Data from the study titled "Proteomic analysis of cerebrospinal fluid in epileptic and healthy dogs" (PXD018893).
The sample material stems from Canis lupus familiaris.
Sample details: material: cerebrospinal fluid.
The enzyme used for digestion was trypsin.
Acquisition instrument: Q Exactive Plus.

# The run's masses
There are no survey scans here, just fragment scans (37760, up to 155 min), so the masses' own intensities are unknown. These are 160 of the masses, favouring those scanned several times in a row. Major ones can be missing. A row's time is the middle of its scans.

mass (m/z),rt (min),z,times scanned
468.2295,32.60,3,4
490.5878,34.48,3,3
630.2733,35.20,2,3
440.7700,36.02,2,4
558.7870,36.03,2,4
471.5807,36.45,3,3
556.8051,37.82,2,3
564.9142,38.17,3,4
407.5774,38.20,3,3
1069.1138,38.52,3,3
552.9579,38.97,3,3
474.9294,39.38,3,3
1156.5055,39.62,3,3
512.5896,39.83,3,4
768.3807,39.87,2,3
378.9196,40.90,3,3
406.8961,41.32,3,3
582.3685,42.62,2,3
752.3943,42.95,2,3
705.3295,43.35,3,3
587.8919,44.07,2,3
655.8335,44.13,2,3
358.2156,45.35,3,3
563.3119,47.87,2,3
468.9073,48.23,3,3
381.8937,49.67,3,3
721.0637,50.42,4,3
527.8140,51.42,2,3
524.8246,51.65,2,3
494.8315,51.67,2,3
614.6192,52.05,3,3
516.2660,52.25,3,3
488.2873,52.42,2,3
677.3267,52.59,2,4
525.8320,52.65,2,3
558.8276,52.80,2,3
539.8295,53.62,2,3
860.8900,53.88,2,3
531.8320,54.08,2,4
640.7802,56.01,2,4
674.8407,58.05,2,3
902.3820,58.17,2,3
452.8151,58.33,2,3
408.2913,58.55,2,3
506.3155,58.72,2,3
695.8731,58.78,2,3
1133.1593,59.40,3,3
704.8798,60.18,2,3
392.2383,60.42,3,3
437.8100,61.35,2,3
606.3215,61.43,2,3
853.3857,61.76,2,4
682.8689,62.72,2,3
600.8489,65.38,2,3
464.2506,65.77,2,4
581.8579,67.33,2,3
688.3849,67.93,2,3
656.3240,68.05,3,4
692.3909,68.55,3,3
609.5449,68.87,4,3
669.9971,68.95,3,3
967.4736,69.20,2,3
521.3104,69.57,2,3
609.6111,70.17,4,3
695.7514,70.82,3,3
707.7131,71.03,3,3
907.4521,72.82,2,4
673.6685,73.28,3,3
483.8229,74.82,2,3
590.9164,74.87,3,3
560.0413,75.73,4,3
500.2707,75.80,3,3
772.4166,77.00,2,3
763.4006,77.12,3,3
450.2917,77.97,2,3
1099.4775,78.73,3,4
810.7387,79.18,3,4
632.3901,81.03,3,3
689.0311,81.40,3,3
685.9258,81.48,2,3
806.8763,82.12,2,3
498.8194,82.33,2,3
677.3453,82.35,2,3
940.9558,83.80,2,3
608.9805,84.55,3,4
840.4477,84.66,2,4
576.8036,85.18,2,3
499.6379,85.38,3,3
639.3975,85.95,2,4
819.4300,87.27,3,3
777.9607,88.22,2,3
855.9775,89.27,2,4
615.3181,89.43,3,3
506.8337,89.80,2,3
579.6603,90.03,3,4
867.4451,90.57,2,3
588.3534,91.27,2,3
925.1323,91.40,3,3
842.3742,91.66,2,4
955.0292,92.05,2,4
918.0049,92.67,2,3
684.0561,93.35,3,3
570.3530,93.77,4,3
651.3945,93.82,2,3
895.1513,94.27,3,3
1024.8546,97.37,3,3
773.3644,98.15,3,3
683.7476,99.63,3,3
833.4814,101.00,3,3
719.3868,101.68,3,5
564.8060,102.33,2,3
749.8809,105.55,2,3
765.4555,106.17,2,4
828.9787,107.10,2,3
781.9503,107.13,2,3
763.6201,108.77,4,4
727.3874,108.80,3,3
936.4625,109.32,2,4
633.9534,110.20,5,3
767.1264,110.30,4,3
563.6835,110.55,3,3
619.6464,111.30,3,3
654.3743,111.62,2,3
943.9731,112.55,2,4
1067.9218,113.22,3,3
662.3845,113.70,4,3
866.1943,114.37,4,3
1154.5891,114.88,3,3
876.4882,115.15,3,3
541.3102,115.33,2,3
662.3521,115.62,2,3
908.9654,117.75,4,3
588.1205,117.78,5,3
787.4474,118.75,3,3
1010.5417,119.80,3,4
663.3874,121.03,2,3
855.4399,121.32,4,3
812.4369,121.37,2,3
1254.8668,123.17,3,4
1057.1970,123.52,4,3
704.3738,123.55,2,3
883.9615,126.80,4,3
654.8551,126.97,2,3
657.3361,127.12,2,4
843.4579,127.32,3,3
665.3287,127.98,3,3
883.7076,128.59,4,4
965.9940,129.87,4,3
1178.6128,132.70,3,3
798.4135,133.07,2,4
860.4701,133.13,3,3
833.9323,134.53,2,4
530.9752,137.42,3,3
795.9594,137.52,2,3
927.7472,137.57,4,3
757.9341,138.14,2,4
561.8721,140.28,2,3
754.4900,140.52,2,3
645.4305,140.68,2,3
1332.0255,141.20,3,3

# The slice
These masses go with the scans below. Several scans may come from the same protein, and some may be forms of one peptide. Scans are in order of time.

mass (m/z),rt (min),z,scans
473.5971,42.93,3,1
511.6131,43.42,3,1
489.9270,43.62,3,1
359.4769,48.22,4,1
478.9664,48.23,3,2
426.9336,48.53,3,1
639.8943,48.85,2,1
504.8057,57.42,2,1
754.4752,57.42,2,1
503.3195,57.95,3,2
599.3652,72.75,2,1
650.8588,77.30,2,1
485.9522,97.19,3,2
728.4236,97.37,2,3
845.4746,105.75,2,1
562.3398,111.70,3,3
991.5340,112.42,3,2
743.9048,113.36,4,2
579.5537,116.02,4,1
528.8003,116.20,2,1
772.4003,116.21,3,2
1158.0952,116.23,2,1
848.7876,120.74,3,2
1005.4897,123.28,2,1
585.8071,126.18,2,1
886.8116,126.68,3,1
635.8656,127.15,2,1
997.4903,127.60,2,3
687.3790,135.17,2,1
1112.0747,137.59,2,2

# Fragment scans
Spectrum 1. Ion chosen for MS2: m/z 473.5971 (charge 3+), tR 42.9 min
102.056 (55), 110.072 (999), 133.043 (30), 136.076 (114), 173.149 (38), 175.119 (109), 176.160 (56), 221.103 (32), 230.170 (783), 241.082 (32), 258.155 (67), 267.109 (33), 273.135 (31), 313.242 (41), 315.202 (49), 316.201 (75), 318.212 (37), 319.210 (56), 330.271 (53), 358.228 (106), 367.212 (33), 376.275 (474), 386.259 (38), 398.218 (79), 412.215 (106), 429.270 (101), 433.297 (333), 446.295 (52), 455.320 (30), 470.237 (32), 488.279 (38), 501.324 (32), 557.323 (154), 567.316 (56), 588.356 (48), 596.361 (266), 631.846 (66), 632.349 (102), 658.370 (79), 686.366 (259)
ID: (+229.16)-QAQEHYGK(+229.16)
ID confidence: 0.99
Matched peaks: 376.275 y1; 433.297 y2; 596.361 y3; 367.212 y4^2; 358.228 b1; 429.270 b2; 557.323 b3; 686.366 b4; 412.215 b5^2; 658.370 a4; 267.109 EH internal; 102.056 imm. E; 110.072 imm. H; 136.076 imm. Y; 230.170 cleaved tag

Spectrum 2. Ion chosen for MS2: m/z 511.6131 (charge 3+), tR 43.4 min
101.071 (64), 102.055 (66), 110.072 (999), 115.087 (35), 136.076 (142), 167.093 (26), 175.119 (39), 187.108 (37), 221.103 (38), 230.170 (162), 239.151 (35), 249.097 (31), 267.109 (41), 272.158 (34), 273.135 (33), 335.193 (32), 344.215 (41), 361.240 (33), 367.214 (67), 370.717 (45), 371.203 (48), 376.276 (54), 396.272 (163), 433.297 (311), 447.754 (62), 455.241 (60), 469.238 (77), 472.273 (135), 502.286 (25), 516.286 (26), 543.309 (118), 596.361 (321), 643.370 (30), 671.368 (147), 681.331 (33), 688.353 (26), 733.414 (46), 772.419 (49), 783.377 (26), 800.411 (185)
Relative to scan 1, the neutral mass is about 114.05 Da heavier. The peaks in common include scan 1's y1, y2, y3 and y4^2. Shifted by that mass, divided by the ion's charge: scan 1's b1 to 472.273 (b2 here), b2 to 543.309 (b3 here), b3 to 671.368 (b4 here), b4 to 800.411 (b5 here), b5^2 to 469.238 (b6^2 here).
ID: (+229.16)-NQAQEHYGK(+229.16)
ID confidence: 0.99
Matched peaks: 376.276 y1; 433.297 y2; 596.361 y3; 733.414 y4; 367.214 y4^2; 344.215 b1; 472.273 b2; 543.309 b3; 671.368 b4; 800.411 b5; 469.238 b6^2; 455.241 b2-NH3; 783.377 b5-NH3; 643.370 a4; 772.419 a5; 249.097 EH-H2O internal; 267.109 EH internal; 101.071 imm. Q; 102.055 imm. E; 110.072 imm. H; 136.076 imm. Y; 230.170 cleaved tag

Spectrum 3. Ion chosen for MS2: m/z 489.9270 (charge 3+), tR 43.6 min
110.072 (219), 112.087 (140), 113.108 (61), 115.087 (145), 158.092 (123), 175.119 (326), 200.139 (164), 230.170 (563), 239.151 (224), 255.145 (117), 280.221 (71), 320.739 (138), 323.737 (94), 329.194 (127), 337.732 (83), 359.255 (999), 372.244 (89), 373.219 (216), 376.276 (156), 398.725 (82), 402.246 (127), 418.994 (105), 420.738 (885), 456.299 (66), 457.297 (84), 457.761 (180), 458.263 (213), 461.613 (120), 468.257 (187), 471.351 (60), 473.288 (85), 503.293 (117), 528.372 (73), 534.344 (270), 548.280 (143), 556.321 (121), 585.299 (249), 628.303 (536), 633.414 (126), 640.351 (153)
ID: NLREDVRPDTPR
ID confidence: 0.70
Matched peaks: 175.119 y1; 373.219 y3; 585.299 y5; 420.738 y7^2; 628.303 b5; 548.280 b9^2; 158.092 y1-NH3; 255.145 y2-NH3; 200.139 a2; 468.257 DVRP internal; 112.087 imm. R-NH3

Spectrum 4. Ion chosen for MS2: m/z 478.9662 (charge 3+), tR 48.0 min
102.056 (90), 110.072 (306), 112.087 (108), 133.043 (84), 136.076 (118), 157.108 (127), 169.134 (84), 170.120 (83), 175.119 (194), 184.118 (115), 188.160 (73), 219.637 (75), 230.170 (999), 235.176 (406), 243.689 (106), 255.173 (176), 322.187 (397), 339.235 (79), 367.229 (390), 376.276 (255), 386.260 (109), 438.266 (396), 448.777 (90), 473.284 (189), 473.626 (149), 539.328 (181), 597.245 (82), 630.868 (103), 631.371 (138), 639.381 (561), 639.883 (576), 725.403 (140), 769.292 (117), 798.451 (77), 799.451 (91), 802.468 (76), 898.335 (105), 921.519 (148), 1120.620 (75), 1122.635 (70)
ID: RK(+229.16)PVGEYK(+229.16)
ID confidence: 0.99
Matched peaks: 376.276 y1; 725.403 y4; 921.519 y6; 639.883 y7^2; 448.777 b6^2; 631.371 y7-NH3^2; 473.284 parent-NH3^3; 102.056 imm. E; 112.087 imm. R-NH3; 136.076 imm. Y; 230.170 cleaved tag

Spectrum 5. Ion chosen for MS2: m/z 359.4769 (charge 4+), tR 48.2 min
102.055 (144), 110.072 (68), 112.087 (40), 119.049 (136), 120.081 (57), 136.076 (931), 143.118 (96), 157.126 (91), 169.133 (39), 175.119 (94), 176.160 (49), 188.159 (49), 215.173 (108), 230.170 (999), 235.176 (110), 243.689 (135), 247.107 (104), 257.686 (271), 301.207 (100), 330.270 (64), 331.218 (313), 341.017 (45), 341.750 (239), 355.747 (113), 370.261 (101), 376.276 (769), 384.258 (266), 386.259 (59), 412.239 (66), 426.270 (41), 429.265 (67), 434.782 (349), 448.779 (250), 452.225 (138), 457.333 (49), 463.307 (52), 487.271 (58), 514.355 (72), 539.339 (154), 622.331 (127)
ID: RK(+229.16)PVGEYK(+229.16)
ID confidence: 0.99
Matched peaks: 376.276 y1; 539.339 y2; 257.686 b2^2; 355.747 b4^2; 384.258 b5^2; 448.779 b6^2; 102.055 imm. E; 112.087 imm. R-NH3; 136.076 imm. Y; 230.170 cleaved tag

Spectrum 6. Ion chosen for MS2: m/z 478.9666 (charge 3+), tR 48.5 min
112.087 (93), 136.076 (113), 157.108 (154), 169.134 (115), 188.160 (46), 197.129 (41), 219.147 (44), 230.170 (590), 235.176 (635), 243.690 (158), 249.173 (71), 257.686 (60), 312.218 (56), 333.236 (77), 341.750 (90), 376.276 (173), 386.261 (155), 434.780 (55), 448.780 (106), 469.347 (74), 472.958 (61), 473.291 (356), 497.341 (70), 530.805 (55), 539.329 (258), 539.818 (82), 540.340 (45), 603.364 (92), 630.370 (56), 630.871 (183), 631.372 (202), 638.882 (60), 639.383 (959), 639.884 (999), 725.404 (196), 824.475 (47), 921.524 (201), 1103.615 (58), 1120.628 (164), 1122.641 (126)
Same neutral mass as scan 5, in a different charge state and at about the same time. The peaks in common include that scan's b2^2, b6^2, y1 and y2.
ID: RK(+229.16)PVGEYK(+229.16)
ID confidence: 0.99
Matched peaks: 376.276 y1; 539.329 y2; 725.404 y4; 824.475 y5; 921.524 y6; 639.884 y7^2; 257.686 b2^2; 448.780 b6^2; 631.372 y7-NH3^2; 497.341 b2-NH3; 249.173 b2-NH3^2; 472.958 parent-H2O^3; 473.291 parent-NH3^3; 169.134 PV-CO internal; 197.129 PV internal; 112.087 imm. R-NH3; 136.076 imm. Y; 230.170 cleaved tag

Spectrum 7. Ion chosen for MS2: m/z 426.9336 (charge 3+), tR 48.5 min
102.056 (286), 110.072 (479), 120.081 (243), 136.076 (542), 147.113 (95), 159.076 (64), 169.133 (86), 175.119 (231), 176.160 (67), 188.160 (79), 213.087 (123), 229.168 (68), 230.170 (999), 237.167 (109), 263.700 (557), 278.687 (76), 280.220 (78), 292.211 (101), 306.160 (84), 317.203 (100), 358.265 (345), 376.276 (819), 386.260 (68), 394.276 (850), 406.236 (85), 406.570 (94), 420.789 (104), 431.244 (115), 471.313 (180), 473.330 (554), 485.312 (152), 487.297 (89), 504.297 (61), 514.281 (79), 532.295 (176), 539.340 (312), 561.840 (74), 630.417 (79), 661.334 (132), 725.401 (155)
ID: K(+229.16)PVGEYK(+229.16)
ID confidence: 0.45
Next best: (+229.16)-KPVGEYK(+229.16) (0.20)
Matched peaks (best match): 376.276 y1; 539.340 y2; 725.401 y4; 358.265 y1-H2O; 102.056 imm. E; 136.076 imm. Y; 230.170 cleaved tag

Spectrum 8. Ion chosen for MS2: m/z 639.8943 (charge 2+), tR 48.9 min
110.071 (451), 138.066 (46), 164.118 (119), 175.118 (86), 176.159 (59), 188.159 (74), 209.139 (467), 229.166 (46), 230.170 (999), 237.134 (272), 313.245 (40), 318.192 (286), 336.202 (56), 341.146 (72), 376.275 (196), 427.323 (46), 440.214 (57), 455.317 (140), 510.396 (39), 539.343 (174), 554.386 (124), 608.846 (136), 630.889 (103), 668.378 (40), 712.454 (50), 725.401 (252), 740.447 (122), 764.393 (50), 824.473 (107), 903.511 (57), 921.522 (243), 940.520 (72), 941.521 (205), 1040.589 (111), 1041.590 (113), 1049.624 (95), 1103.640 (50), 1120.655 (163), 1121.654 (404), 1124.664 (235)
Against scan 4, the neutral mass is about 156.10 Da lighter. Recurring here: scan 4's y1, y4 and y6.
ID: K(+229.16)PVGEYK(+229.16)
ID confidence: 0.90
Matched peaks: 376.275 y1; 539.343 y2; 668.378 y3; 725.401 y4; 824.473 y5; 921.522 y6; 455.317 b2; 554.386 b3; 740.447 b5; 903.511 b6; 427.323 a2; 712.454 a5; 630.889 parent-H2O^2; 230.170 cleaved tag

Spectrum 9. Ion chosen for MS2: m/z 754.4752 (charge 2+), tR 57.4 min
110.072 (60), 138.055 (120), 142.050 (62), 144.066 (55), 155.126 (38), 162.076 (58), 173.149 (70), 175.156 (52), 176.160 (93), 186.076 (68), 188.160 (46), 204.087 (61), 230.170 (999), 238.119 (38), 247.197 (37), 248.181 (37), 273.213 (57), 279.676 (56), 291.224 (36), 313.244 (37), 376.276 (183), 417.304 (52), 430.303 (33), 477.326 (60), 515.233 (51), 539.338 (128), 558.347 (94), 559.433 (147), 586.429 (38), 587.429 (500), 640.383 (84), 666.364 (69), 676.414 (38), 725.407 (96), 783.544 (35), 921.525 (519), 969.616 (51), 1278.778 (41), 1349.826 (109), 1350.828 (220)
Compared with scan 8, the neutral mass is about 229.16 Da heavier. Recurring here: that scan's y1, y2, y4 and y6. Moved by the same mass: scan 8's b3 to 783.544, b5 to 969.616.
ID: (+229.16)-K(+229.16)PVGEYK(+229.16)
ID confidence: 0.90
Matched peaks: 376.276 y1; 539.338 y2; 725.407 y4; 921.525 y6; 587.429 b1; 783.544 b3; 969.616 b5; 559.433 a1; 230.170 cleaved tag

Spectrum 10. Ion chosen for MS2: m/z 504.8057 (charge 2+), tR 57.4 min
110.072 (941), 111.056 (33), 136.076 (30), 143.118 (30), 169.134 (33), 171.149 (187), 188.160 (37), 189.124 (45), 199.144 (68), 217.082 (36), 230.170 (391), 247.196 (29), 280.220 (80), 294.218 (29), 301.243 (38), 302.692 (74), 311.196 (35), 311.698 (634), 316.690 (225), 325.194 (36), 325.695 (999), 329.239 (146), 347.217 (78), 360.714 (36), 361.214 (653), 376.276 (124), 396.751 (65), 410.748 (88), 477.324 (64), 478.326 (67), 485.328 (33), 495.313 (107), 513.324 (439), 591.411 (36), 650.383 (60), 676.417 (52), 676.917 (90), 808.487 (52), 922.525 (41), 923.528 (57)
ID: (+229.16)-VPSHAVVA
ID confidence: 0.90
Matched peaks: 189.124 y2; 329.239 b1; 513.324 b3; 650.383 b4; 325.695 b4^2; 361.214 b5^2; 410.748 b6^2; 495.313 b3-H2O; 316.690 b4-H2O^2; 301.243 a1; 485.328 a3; 171.149 VV-CO internal; 199.144 VV internal; 110.072 imm. H; 230.170 cleaved tag

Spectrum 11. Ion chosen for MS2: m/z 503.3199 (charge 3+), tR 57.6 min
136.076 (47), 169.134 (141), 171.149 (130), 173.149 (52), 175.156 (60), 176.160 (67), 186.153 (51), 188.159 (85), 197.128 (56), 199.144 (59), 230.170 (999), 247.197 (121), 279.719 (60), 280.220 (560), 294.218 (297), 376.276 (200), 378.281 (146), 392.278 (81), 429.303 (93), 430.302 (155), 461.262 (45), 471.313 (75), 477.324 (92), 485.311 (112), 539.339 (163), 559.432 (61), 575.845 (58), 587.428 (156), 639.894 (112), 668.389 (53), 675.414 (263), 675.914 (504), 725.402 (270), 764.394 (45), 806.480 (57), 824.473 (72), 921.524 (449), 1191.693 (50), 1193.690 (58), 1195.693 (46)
The same neutral mass as scan 9, at another charge and at about the same time. Recurring here: scan 9's b1, y1, y2, y4 and y6.
ID: (+229.16)-K(+229.16)PVGEYK(+229.16)
ID confidence: 0.99
Matched peaks: 376.276 y1; 539.339 y2; 725.402 y4; 824.473 y5; 921.524 y6; 461.262 y6^2; 587.428 b1; 294.218 b1^2; 392.278 b3^2; 485.311 b5^2; 559.432 a1; 136.076 imm. Y; 230.170 cleaved tag

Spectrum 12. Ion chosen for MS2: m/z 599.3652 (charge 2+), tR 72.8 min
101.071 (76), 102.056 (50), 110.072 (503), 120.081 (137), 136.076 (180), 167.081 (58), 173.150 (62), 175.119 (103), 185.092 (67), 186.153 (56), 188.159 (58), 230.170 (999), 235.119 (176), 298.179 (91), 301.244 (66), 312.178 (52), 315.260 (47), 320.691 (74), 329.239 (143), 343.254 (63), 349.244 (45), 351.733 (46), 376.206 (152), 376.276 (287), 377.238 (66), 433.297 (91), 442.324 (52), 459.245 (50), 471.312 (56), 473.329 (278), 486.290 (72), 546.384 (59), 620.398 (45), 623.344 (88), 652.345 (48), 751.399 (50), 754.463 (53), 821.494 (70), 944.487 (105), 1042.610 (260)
ID: (+229.16)-FSSTLGK(+229.16)
ID confidence: 0.95
Matched peaks: 376.276 y1; 433.297 y2; 546.384 y3; 821.494 y6; 377.238 b1; 652.345 b4; 349.244 a1; 120.081 imm. F; 230.170 cleaved tag

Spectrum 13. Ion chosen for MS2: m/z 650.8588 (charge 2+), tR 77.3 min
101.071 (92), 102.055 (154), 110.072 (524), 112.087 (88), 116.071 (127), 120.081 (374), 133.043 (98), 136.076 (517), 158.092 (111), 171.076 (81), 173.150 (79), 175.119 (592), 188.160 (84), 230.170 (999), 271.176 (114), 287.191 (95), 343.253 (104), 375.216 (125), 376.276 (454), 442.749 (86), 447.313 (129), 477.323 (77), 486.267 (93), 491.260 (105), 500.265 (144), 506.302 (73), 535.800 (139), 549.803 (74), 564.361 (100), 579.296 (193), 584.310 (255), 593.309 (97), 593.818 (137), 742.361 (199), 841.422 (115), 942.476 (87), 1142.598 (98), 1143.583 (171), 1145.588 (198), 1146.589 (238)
ID: (+229.16)-GYEYVTALR
ID confidence: 0.99
Matched peaks: 175.119 y1; 287.191 b1; 579.296 b3; 742.361 b4; 841.422 b5; 942.476 b6; 158.092 y1-NH3; 271.176 y2-NH3; 102.055 imm. E; 112.087 imm. R-NH3; 136.076 imm. Y; 230.170 cleaved tag

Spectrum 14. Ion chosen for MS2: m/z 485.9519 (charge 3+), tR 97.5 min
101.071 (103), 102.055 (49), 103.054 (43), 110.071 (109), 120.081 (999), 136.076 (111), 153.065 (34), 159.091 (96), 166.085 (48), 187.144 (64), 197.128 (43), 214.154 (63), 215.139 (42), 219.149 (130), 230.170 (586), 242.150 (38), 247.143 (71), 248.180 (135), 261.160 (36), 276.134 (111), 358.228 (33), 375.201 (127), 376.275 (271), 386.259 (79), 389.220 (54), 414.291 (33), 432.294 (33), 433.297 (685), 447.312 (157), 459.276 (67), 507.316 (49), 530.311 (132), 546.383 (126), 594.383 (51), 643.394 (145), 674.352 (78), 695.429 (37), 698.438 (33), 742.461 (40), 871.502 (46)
Relative to scan 12, this peptide measures about 258.12 Da heavier. The peaks in common include that scan's y1, y2 and y3.
ID: VFQLFSSTLGK(+229.16)
ID confidence: 0.99
Matched peaks: 376.275 y1; 433.297 y2; 546.383 y3; 247.143 b2; 375.201 b3; 219.149 a2; 187.144 TL-CO internal; 197.128 TL-H2O internal; 214.154 QL-CO internal; 215.139 TL internal; 242.150 QL internal; 261.160 LF internal; 276.134 FQ internal; 389.220 FQL internal; 101.071 imm. Q; 120.081 imm. F; 230.170 cleaved tag

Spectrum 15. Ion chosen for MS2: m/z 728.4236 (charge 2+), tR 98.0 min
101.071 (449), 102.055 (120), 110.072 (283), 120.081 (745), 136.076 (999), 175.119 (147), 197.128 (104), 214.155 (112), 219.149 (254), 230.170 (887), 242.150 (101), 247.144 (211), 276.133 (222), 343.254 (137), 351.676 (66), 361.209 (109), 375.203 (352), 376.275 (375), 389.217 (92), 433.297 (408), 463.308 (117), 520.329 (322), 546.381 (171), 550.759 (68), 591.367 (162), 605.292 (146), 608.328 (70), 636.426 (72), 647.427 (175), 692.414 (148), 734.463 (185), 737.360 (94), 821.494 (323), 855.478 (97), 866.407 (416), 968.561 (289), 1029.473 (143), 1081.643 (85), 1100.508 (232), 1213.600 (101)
Same neutral mass as scan 14, at another charge. The peaks in common include scan 14's b2, b3, y1, y2 and y3.
ID: VFQLFSSTLGK(+229.16)
ID confidence: 0.99
Matched peaks: 376.275 y1; 433.297 y2; 546.381 y3; 647.427 y4; 734.463 y5; 821.494 y6; 968.561 y7; 1081.643 y8; 247.144 b2; 375.203 b3; 219.149 a2; 389.217 FQL internal; 101.071 imm. Q; 120.081 imm. F; 230.170 cleaved tag

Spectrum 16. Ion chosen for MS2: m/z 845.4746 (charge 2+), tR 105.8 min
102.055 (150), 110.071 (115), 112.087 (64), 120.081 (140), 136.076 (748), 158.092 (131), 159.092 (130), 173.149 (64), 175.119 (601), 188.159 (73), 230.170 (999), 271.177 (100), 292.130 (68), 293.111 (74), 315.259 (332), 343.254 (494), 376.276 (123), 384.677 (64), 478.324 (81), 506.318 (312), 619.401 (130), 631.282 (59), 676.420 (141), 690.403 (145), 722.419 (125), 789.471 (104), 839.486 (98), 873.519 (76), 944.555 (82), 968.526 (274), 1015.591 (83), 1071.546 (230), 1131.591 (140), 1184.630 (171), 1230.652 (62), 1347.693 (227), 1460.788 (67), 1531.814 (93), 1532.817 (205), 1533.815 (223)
Relative to scan 13, this peptide measures about 389.23 Da heavier. Shared peaks include scan 13's y1. Shifted by that mass: that scan's b1 to 676.420 (b4 here), b3 to 968.526 (b6 here), b4 to 1131.591 (b7 here), b5 to 1230.652 (b8 here).
ID: (+229.16)-LYLGYEYVTALR
ID confidence: 0.99
Matched peaks: 175.119 y1; 722.419 y6; 1071.546 y9; 1184.630 y10; 1347.693 y11; 343.254 b1; 506.318 b2; 619.401 b3; 676.420 b4; 839.486 b5; 968.526 b6; 1131.591 b7; 1230.652 b8; 158.092 y1-NH3; 271.177 y2-NH3; 315.259 a1; 478.324 a2; 293.111 YE internal; 102.055 imm. E; 112.087 imm. R-NH3; 136.076 imm. Y; 230.170 cleaved tag

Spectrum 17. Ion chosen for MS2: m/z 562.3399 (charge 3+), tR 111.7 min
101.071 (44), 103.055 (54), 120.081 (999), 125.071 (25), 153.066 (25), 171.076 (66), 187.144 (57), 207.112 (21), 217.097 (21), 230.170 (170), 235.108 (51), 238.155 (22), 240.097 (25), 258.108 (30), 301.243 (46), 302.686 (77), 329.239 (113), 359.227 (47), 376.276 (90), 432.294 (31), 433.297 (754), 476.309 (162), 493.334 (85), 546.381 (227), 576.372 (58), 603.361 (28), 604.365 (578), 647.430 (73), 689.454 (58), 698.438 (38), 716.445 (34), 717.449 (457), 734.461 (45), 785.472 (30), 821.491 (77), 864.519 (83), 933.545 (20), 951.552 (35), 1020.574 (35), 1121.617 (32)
Compared with scan 14, the neutral mass is about 229.16 Da heavier. Shared peaks include that scan's y1, y2 and y3. Moved by the same mass: that scan's b2 to 476.309, b3 to 604.365.
ID: (+229.16)-VFQLFSSTLGK(+229.16)
ID confidence: 0.99
Matched peaks: 376.276 y1; 433.297 y2; 546.381 y3; 647.430 y4; 734.461 y5; 821.491 y6; 329.239 b1; 476.309 b2; 604.365 b3; 717.449 b4; 864.519 b5; 951.552 b6; 716.445 y5-H2O; 933.545 b6-H2O; 1020.574 b7-H2O; 1121.617 b8-H2O; 301.243 a1; 576.372 a3; 689.454 a4; 207.112 FS-CO internal; 217.097 FS-H2O internal; 235.108 FS internal; 101.071 imm. Q; 120.081 imm. F; 230.170 cleaved tag

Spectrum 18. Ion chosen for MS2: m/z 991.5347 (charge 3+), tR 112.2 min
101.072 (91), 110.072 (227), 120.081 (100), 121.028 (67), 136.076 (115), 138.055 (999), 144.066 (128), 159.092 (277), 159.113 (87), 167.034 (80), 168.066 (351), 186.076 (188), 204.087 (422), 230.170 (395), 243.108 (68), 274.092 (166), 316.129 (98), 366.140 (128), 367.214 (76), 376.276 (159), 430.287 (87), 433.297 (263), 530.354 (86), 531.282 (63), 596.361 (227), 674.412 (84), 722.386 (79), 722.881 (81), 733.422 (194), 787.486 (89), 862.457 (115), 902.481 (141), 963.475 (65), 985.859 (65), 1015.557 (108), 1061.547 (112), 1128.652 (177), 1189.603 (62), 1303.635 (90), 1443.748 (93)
Against scan 2, this peptide measures about 1439.76 Da heavier. The peaks in common include that scan's y1, y2, y3, y4 and y4^2.
ID: SVGGK(+229.16)EDLIWELLNQAQEHYGK(+229.16)
ID confidence: 0.99
Matched peaks: 376.276 y1; 433.297 y2; 596.361 y3; 733.422 y4; 367.214 y4^2; 862.457 y5; 1061.547 y7; 531.282 y7^2; 1189.603 y8; 1303.635 y9; 902.481 b7; 1015.557 b8; 1128.652 b9; 1443.748 b11; 722.386 b11^2; 159.113 a2; 985.859 parent-NH3^3; 243.108 NQ internal; 316.129 WE internal; 101.072 imm. Q; 110.072 imm. H; 136.076 imm. Y; 159.092 imm. W; 230.170 cleaved tag

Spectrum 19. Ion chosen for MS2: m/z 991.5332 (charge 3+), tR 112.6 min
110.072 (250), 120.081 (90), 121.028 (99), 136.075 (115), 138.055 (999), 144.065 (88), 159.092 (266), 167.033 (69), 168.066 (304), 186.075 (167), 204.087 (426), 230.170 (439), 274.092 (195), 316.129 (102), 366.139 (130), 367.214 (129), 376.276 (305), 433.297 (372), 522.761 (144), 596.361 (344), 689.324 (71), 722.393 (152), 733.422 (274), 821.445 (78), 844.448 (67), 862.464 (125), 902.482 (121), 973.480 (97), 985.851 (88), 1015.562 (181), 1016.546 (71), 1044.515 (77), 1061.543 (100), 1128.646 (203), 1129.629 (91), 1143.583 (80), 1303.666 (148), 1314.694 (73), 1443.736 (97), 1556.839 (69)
Same precursor as scan 18 and at about the same time. Recurring here: scan 18's b9, b11^2, y1, y2, y3, y4, y4^2 and y5.
ID: SVGGK(+229.16)EDLIWELLNQAQEHYGK(+229.16)
ID confidence: 0.99
Matched peaks: 376.276 y1; 433.297 y2; 596.361 y3; 733.422 y4; 367.214 y4^2; 862.464 y5; 1303.666 y9; 902.482 b7; 1015.562 b8; 1128.646 b9; 722.393 b11^2; 1556.839 b12; 844.448 y5-H2O; 985.851 parent-NH3^3; 316.129 WE internal; 110.072 imm. H; 136.075 imm. Y; 159.092 imm. W; 230.170 cleaved tag

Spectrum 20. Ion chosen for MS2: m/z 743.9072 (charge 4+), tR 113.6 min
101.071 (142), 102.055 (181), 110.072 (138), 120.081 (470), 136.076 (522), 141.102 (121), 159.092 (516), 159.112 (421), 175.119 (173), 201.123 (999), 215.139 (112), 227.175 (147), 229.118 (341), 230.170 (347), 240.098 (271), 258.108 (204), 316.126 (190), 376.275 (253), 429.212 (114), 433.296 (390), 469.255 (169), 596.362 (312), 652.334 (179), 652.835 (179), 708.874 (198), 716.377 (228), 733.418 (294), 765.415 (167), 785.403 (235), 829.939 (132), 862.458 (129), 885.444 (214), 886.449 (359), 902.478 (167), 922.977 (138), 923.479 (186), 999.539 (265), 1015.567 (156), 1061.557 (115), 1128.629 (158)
The same neutral mass as scan 18, in a different charge state. Shared peaks include that scan's b7, b8, y1, y2, y3, y4, y5 and y7.
ID: SVGGK(+229.16)EDLIWELLNQAQEHYGK(+229.16)
ID confidence: 0.90
Matched peaks: 376.275 y1; 433.296 y2; 596.362 y3; 733.418 y4; 862.458 y5; 1061.557 y7; 652.334 y9^2; 708.874 y10^2; 765.415 y11^2; 829.939 y12^2; 922.977 y13^2; 902.478 b7; 1015.567 b8; 885.444 b7-NH3; 159.112 a2; 201.123 DL-CO internal; 227.175 LI internal; 229.118 DL internal; 240.098 QE-H2O internal; 258.108 QE internal; 316.126 WE internal; 429.212 IWE internal; 101.071 imm. Q; 102.055 imm. E; 110.072 imm. H; 136.076 imm. Y; 159.092 imm. W; 230.170 cleaved tag; 652.835 y9^2 iso1; 923.479 y13^2 iso1

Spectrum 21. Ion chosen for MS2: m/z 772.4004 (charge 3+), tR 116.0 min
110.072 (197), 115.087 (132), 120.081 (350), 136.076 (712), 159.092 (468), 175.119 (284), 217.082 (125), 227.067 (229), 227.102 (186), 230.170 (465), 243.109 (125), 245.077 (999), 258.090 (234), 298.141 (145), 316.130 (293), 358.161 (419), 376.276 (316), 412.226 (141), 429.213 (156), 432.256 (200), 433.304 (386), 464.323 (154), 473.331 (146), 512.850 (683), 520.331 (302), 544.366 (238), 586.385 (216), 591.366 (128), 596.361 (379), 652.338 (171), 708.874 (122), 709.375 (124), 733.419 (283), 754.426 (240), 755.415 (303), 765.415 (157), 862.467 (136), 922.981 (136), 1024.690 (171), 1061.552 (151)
Compared with scan 19, this peptide measures about 657.40 Da lighter. Recurring here: scan 19's y1, y2, y3, y4 and y5. Shifted by that mass: that scan's b7 to 245.077 (b2 here), b8 to 358.161 (b3 here).
ID: EDLIWELLNQAQEHYGK(+229.16)
ID confidence: 0.99
Matched peaks: 376.276 y1; 433.304 y2; 596.361 y3; 733.419 y4; 862.467 y5; 1061.552 y7; 652.338 y9^2; 708.874 y10^2; 765.415 y11^2; 922.981 y13^2; 245.077 b2; 358.161 b3; 227.067 b2-H2O; 217.082 a2; 243.109 NQ internal; 316.130 WE internal; 429.213 IWE internal; 110.072 imm. H; 136.076 imm. Y; 159.092 imm. W; 230.170 cleaved tag; 709.375 y10^2 iso1

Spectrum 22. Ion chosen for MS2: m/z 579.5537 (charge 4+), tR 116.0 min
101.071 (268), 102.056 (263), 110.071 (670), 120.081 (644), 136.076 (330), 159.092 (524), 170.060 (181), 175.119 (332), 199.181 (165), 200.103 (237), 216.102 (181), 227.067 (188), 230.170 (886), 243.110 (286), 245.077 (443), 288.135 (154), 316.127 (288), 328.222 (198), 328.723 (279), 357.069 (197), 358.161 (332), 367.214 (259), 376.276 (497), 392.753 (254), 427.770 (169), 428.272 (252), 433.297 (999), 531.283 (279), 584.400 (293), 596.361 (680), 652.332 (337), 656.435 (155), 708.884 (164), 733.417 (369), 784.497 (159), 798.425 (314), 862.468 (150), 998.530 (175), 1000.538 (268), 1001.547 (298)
The same neutral mass as scan 21, at another charge and at about the same time. The peaks in common include that scan's b3, y1, y2, y3, y4, y5, y9^2 and y10^2.
ID: EDLIWELLNQAQEHYGK(+229.16)
ID confidence: 0.99
Matched peaks: 376.276 y1; 433.297 y2; 596.361 y3; 733.417 y4; 367.214 y4^2; 862.468 y5; 531.283 y7^2; 652.332 y9^2; 708.884 y10^2; 245.077 b2; 358.161 b3; 227.067 b2-H2O; 102.056 a1; 200.103 QA internal; 243.110 NQ internal; 288.135 WE-CO internal; 316.127 WE internal; 101.071 imm. Q; 110.071 imm. H; 136.076 imm. Y; 159.092 imm. W; 230.170 cleaved tag

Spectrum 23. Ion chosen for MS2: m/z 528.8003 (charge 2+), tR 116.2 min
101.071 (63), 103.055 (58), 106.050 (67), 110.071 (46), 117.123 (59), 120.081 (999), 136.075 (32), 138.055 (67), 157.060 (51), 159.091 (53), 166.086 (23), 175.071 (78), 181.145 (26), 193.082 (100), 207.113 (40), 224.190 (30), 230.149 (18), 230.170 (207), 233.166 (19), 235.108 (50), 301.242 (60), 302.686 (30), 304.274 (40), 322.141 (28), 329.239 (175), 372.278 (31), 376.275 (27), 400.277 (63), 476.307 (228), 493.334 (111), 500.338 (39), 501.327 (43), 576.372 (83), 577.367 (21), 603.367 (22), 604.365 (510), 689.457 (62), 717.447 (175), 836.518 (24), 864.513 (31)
Relative to scan 17, this peptide measures about 628.41 Da lighter. Recurring here: scan 17's b1, b2, b3, b4 and b5. Shifted by that mass: scan 17's y5 to 106.050 (y1 here), y6 to 193.082 (y2 here).
ID: (+229.16)-VFQLFSS
ID confidence: 0.99
Matched peaks: 106.050 y1; 193.082 y2; 329.239 b1; 476.307 b2; 604.365 b3; 717.447 b4; 864.513 b5; 175.071 y2-H2O; 322.141 y3-H2O; 301.242 a1; 576.372 a3; 689.457 a4; 836.518 a5; 207.113 FS-CO internal; 235.108 FS internal; 101.071 imm. Q; 120.081 imm. F; 230.170 cleaved tag

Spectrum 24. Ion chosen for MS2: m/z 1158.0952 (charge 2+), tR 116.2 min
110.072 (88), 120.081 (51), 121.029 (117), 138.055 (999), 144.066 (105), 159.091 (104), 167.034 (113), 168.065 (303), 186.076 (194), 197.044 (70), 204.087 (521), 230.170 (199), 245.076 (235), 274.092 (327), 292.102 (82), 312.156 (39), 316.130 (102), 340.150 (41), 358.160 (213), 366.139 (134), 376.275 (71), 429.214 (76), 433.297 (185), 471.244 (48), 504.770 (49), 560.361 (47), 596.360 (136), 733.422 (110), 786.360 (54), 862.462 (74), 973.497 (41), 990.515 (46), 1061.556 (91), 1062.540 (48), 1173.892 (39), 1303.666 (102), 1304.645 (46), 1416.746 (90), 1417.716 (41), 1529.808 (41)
Same neutral mass as scan 21, at another charge and at about the same time. The peaks in common include scan 21's b2, b3, y1, y2, y3, y4, y5 and y7.
ID: EDLIWELLNQAQEHYGK(+229.16)
ID confidence: 0.99
Matched peaks: 376.275 y1; 433.297 y2; 596.360 y3; 733.422 y4; 862.462 y5; 990.515 y6; 1061.556 y7; 1303.666 y9; 1416.746 y10; 245.076 b2; 358.160 b3; 471.244 b4; 786.360 b6; 973.497 y6-NH3; 340.150 b3-H2O; 429.214 IWE internal; 110.072 imm. H; 159.091 imm. W; 230.170 cleaved tag

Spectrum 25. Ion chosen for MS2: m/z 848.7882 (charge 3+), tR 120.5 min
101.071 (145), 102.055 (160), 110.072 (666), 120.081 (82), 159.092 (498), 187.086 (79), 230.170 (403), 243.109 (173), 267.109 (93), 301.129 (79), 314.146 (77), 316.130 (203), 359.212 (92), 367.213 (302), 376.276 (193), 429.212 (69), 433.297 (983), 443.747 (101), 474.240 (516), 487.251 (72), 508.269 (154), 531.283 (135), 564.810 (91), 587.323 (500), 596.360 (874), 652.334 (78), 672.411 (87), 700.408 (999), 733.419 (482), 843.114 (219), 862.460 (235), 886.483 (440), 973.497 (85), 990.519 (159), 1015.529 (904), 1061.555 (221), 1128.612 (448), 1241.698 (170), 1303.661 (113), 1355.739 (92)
Compared with scan 22, the neutral mass is about 229.16 Da heavier. Recurring here: that scan's y1, y2, y3, y4, y4^2, y5, y7^2 and y9^2. Moved by the same mass: that scan's b2 to 474.240, b3 to 587.323.
ID: (+229.16)-EDLIWELLNQAQEHYGK(+229.16)
ID confidence: 0.99
Matched peaks: 376.276 y1; 433.297 y2; 596.360 y3; 733.419 y4; 367.213 y4^2; 862.460 y5; 990.519 y6; 1061.555 y7; 531.283 y7^2; 1303.661 y9; 652.334 y9^2; 359.212 b1; 474.240 b2; 587.323 b3; 700.408 b4; 886.483 b5; 1015.529 b6; 1128.612 b7; 1241.698 b8; 1355.739 b9; 973.497 y6-NH3; 487.251 y6-NH3^2; 672.411 a4; 843.114 parent-NH3^3; 243.109 NQ internal; 267.109 EH internal; 301.129 HY internal; 314.146 NQA internal; 316.130 WE internal; 429.212 IWE internal; 101.071 imm. Q; 102.055 imm. E; 110.072 imm. H; 159.092 imm. W; 230.170 cleaved tag

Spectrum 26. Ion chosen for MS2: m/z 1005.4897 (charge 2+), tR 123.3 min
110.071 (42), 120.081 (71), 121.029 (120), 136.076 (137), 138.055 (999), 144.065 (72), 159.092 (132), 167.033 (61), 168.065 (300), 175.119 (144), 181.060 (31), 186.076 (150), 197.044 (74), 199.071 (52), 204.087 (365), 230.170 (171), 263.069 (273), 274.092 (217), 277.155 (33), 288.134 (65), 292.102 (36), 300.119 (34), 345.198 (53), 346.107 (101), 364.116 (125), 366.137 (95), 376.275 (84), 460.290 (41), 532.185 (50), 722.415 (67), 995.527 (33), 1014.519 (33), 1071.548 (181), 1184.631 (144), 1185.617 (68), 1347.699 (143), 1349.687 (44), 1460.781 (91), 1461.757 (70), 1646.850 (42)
Against scan 16, this peptide measures about 320.03 Da heavier. Shared peaks include that scan's y1, y6, y9, y10 and y11.
ID: M(+15.99)DTWLYLGYEYVTALR
ID confidence: 0.99
Matched peaks: 175.119 y1; 460.290 y4; 722.415 y6; 1014.519 y8; 1071.548 y9; 1184.631 y10; 1347.699 y11; 1460.781 y12; 1646.850 y13; 263.069 b2; 364.116 b3; 199.071 b2-CH4SO; 300.119 b3-CH4SO; 346.107 b3-H2O; 532.185 b4-H2O; 136.076 imm. Y; 159.092 imm. W

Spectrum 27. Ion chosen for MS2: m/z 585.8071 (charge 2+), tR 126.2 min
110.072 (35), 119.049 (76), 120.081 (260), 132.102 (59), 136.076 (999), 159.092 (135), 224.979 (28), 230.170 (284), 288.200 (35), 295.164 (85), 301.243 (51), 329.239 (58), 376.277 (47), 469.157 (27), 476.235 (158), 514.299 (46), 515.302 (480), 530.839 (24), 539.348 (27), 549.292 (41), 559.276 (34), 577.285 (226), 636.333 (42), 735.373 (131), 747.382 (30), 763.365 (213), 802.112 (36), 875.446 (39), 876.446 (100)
ID: (+229.16)-MDTWLYL
ID confidence: 0.98
Matched peaks: 132.102 y1; 295.164 y2; 476.235 b2; 577.285 b3; 763.365 b4; 876.446 b5; 559.276 b3-H2O; 549.292 a3; 735.373 a4; 136.076 imm. Y; 159.092 imm. W; 230.170 cleaved tag

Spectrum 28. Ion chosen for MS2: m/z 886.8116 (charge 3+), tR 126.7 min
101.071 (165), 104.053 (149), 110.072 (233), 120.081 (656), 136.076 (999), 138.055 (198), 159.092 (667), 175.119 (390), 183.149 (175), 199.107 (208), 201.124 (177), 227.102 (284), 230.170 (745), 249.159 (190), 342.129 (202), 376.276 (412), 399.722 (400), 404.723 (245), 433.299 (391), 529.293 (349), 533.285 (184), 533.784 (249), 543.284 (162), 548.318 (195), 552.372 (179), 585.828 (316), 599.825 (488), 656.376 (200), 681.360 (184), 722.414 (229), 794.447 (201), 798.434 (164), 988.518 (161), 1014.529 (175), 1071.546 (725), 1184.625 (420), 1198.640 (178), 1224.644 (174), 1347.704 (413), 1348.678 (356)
Against scan 16, the neutral mass is about 968.48 Da heavier. Recurring here: that scan's y1, y6, y9, y10 and y11.
ID: IPPK(+229.16)MDTWLYLGYEYVTALR
ID confidence: 0.90
Matched peaks: 175.119 y1; 722.414 y6; 1014.529 y8; 1071.546 y9; 1184.625 y10; 1347.704 y11; 1224.644 y18^2; 1198.640 b8; 599.825 b8^2; 656.376 b9^2; 794.447 b11^2; 183.149 a2; 201.124 VT internal; 552.372 PPK(+229.16) internal; 798.434 PPK(+229.16)MD internal; 988.518 PK(+229.16)MDTW internal; 104.053 imm. M; 136.076 imm. Y; 159.092 imm. W; 230.170 cleaved tag

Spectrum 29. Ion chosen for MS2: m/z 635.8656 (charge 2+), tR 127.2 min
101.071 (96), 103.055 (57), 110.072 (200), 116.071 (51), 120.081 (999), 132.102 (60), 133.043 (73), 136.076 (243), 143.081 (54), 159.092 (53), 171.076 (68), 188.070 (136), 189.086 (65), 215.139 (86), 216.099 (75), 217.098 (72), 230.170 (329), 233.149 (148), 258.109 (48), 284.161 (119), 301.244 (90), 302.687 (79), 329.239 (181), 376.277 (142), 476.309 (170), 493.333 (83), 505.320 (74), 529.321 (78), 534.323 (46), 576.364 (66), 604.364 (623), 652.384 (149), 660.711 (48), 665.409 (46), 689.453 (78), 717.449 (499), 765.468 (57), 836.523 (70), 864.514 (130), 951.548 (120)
Against scan 23, this peptide measures about 214.13 Da heavier. Recurring here: scan 23's b1, b2, b3, b4 and b5.
ID: (+229.16)-VFQLFSSTL
ID confidence: 0.99
Matched peaks: 132.102 y1; 233.149 y2; 329.239 b1; 476.309 b2; 604.364 b3; 717.449 b4; 864.514 b5; 951.548 b6; 215.139 y2-H2O; 301.244 a1; 576.364 a3; 689.453 a4; 836.523 a5; 171.076 ST-H2O internal; 189.086 ST internal; 101.071 imm. Q; 120.081 imm. F; 230.170 cleaved tag

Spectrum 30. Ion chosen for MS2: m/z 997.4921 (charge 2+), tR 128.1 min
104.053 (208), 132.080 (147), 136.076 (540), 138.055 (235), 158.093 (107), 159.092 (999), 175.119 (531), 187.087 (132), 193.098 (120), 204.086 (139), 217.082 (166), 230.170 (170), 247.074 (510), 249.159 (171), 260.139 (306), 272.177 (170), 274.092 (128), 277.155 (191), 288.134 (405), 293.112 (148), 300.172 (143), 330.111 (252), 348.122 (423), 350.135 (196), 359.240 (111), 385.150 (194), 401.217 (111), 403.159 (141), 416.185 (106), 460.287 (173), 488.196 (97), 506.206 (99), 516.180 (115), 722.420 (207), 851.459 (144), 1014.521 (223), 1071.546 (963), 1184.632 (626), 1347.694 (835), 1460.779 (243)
Relative to scan 26, this peptide measures about 16.00 Da lighter. The peaks in common include scan 26's y1, y4, y6, y8, y9, y10, y11 and y12. Shifted by that mass: scan 26's b2 to 247.074, b3 to 348.122.
ID: MDTWLYLGYEYVTALR
ID confidence: 0.99
Matched peaks: 175.119 y1; 359.240 y3; 460.287 y4; 722.420 y6; 851.459 y7; 1014.521 y8; 1071.546 y9; 1184.632 y10; 1347.694 y11; 1460.779 y12; 247.074 b2; 348.122 b3; 158.093 y1-NH3; 330.111 b3-H2O; 217.082 DT internal; 249.159 LY-CO internal; 260.139 TW-CO internal; 272.177 WL-CO internal; 277.155 LY internal; 288.134 TW internal; 293.112 YE internal; 300.172 WL internal; 350.135 GYE internal; 385.150 DTW-H2O internal; 401.217 TWL internal; 403.159 DTW internal; 104.053 imm. M; 136.076 imm. Y; 159.092 imm. W

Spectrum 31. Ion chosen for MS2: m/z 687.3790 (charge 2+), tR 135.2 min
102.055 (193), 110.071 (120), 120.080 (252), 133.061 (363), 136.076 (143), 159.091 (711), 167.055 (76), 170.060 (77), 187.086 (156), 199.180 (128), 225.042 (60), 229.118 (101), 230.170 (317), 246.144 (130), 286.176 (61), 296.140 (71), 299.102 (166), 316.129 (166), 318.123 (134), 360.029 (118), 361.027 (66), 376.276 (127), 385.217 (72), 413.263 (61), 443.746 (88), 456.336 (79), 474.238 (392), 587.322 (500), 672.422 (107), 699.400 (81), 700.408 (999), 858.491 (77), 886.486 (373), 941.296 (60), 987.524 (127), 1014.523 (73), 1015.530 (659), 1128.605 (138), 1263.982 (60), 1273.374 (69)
Relative to scan 25, the neutral mass is about 1170.60 Da lighter. Recurring here: scan 25's b2, b3, b4, b5, b6 and b7. Shifted by that mass: scan 25's y9 to 133.061 (y1 here).
ID: (+229.16)-EDLIWELLN
ID confidence: 0.90
Next best: (+229.16)-DELIWELLN (0.10)
Matched peaks (best match): 133.061 y1; 246.144 y2; 474.238 b2; 587.322 b3; 700.408 b4; 886.486 b5; 1015.530 b6; 1128.605 b7; 229.118 y2-NH3; 858.491 a5; 316.129 WE internal; 102.055 imm. E; 159.091 imm. W; 230.170 cleaved tag

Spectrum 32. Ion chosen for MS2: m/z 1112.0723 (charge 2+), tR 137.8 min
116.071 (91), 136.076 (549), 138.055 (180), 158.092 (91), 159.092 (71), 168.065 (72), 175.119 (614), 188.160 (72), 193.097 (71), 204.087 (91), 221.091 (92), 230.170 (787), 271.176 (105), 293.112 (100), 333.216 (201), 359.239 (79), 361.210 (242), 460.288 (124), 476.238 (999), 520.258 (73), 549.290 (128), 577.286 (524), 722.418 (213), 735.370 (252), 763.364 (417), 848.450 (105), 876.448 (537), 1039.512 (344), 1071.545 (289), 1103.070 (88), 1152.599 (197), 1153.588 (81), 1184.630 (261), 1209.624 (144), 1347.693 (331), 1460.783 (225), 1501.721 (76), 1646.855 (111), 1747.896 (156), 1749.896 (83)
Relative to scan 30, this peptide measures about 229.16 Da heavier. The peaks in common include that scan's y1, y3, y4, y6, y9, y10, y11 and y12. Shifted by that mass: that scan's b2 to 476.238, b3 to 577.286.
ID: (+229.16)-MDTWLYLGYEYVTALR
ID confidence: 0.99
Matched peaks: 175.119 y1; 359.239 y3; 460.288 y4; 722.418 y6; 1071.545 y9; 1184.630 y10; 1347.693 y11; 1460.783 y12; 1646.855 y13; 1747.896 y14; 361.210 b1; 476.238 b2; 577.286 b3; 763.364 b4; 876.448 b5; 1039.512 b6; 1152.599 b7; 1209.624 b8; 1501.721 b10; 158.092 y1-NH3; 271.176 y2-NH3; 333.216 a1; 549.290 a3; 735.370 a4; 848.450 a5; 1103.070 parent-H2O^2; 193.097 GY-CO internal; 221.091 GY internal; 293.112 YE internal; 136.076 imm. Y; 159.092 imm. W; 230.170 cleaved tag

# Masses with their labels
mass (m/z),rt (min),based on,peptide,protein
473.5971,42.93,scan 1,(+229.16)-QAQEHYGK(+229.16),INHCA
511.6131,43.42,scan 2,(+229.16)-NQAQEHYGK(+229.16),INHCA
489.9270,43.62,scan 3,NLREDVRPDTPR (uncertain),"INHCA, if the peptide is right"
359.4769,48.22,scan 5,RK(+229.16)PVGEYK(+229.16),INHCA
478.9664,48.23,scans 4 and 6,RK(+229.16)PVGEYK(+229.16),INHCA
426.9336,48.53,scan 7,K(+229.16)PVGEYK(+229.16) (only a guess),"INHCA, if the peptide is right"
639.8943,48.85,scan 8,K(+229.16)PVGEYK(+229.16),INHCA
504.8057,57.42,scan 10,(+229.16)-VPSHAVVA,INHCA
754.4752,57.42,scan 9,(+229.16)-K(+229.16)PVGEYK(+229.16),INHCA
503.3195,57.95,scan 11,(+229.16)-K(+229.16)PVGEYK(+229.16),INHCA
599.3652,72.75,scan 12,(+229.16)-FSSTLGK(+229.16),INHCA
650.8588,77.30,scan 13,(+229.16)-GYEYVTALR,INHCA
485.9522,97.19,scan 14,VFQLFSSTLGK(+229.16),INHCA
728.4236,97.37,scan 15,VFQLFSSTLGK(+229.16),INHCA
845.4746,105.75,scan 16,(+229.16)-LYLGYEYVTALR,INHCA
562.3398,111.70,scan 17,(+229.16)-VFQLFSSTLGK(+229.16),INHCA
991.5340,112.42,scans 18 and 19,SVGGK(+229.16)EDLIWELLNQAQEHYGK(+229.16),INHCA
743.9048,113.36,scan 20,SVGGK(+229.16)EDLIWELLNQAQEHYGK(+229.16),INHCA
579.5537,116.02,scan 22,EDLIWELLNQAQEHYGK(+229.16),INHCA
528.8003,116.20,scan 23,(+229.16)-VFQLFSS,INHCA
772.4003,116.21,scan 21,EDLIWELLNQAQEHYGK(+229.16),INHCA
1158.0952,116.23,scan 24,EDLIWELLNQAQEHYGK(+229.16),INHCA
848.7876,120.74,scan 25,(+229.16)-EDLIWELLNQAQEHYGK(+229.16),INHCA
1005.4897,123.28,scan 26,M(+15.99)DTWLYLGYEYVTALR,INHCA
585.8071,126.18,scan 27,(+229.16)-MDTWLYL,INHCA
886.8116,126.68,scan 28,IPPK(+229.16)MDTWLYLGYEYVTALR,INHCA
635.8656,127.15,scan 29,(+229.16)-VFQLFSSTL,INHCA
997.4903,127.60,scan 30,MDTWLYLGYEYVTALR,INHCA
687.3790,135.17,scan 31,(+229.16)-EDLIWELLN,INHCA
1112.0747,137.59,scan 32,(+229.16)-MDTWLYLGYEYVTALR,INHCA

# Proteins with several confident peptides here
- Scans 1, 2, 4, 5, 6, 8, 9, 10, 11, 12, 13, 14, 15, 16, 17, 18, 19, 20, 21, 22, 23, 24, 25, 26, 27, 28, 29, 30, 31 and 32: 17 peptides of Serotransferrin (INHCA, A0A8C0TKF4). These scans cover residues 305-312, 319-326, 328-349, 354-364 and 378-397 of its 756 residues. Scans 3 and 7 may belong here too.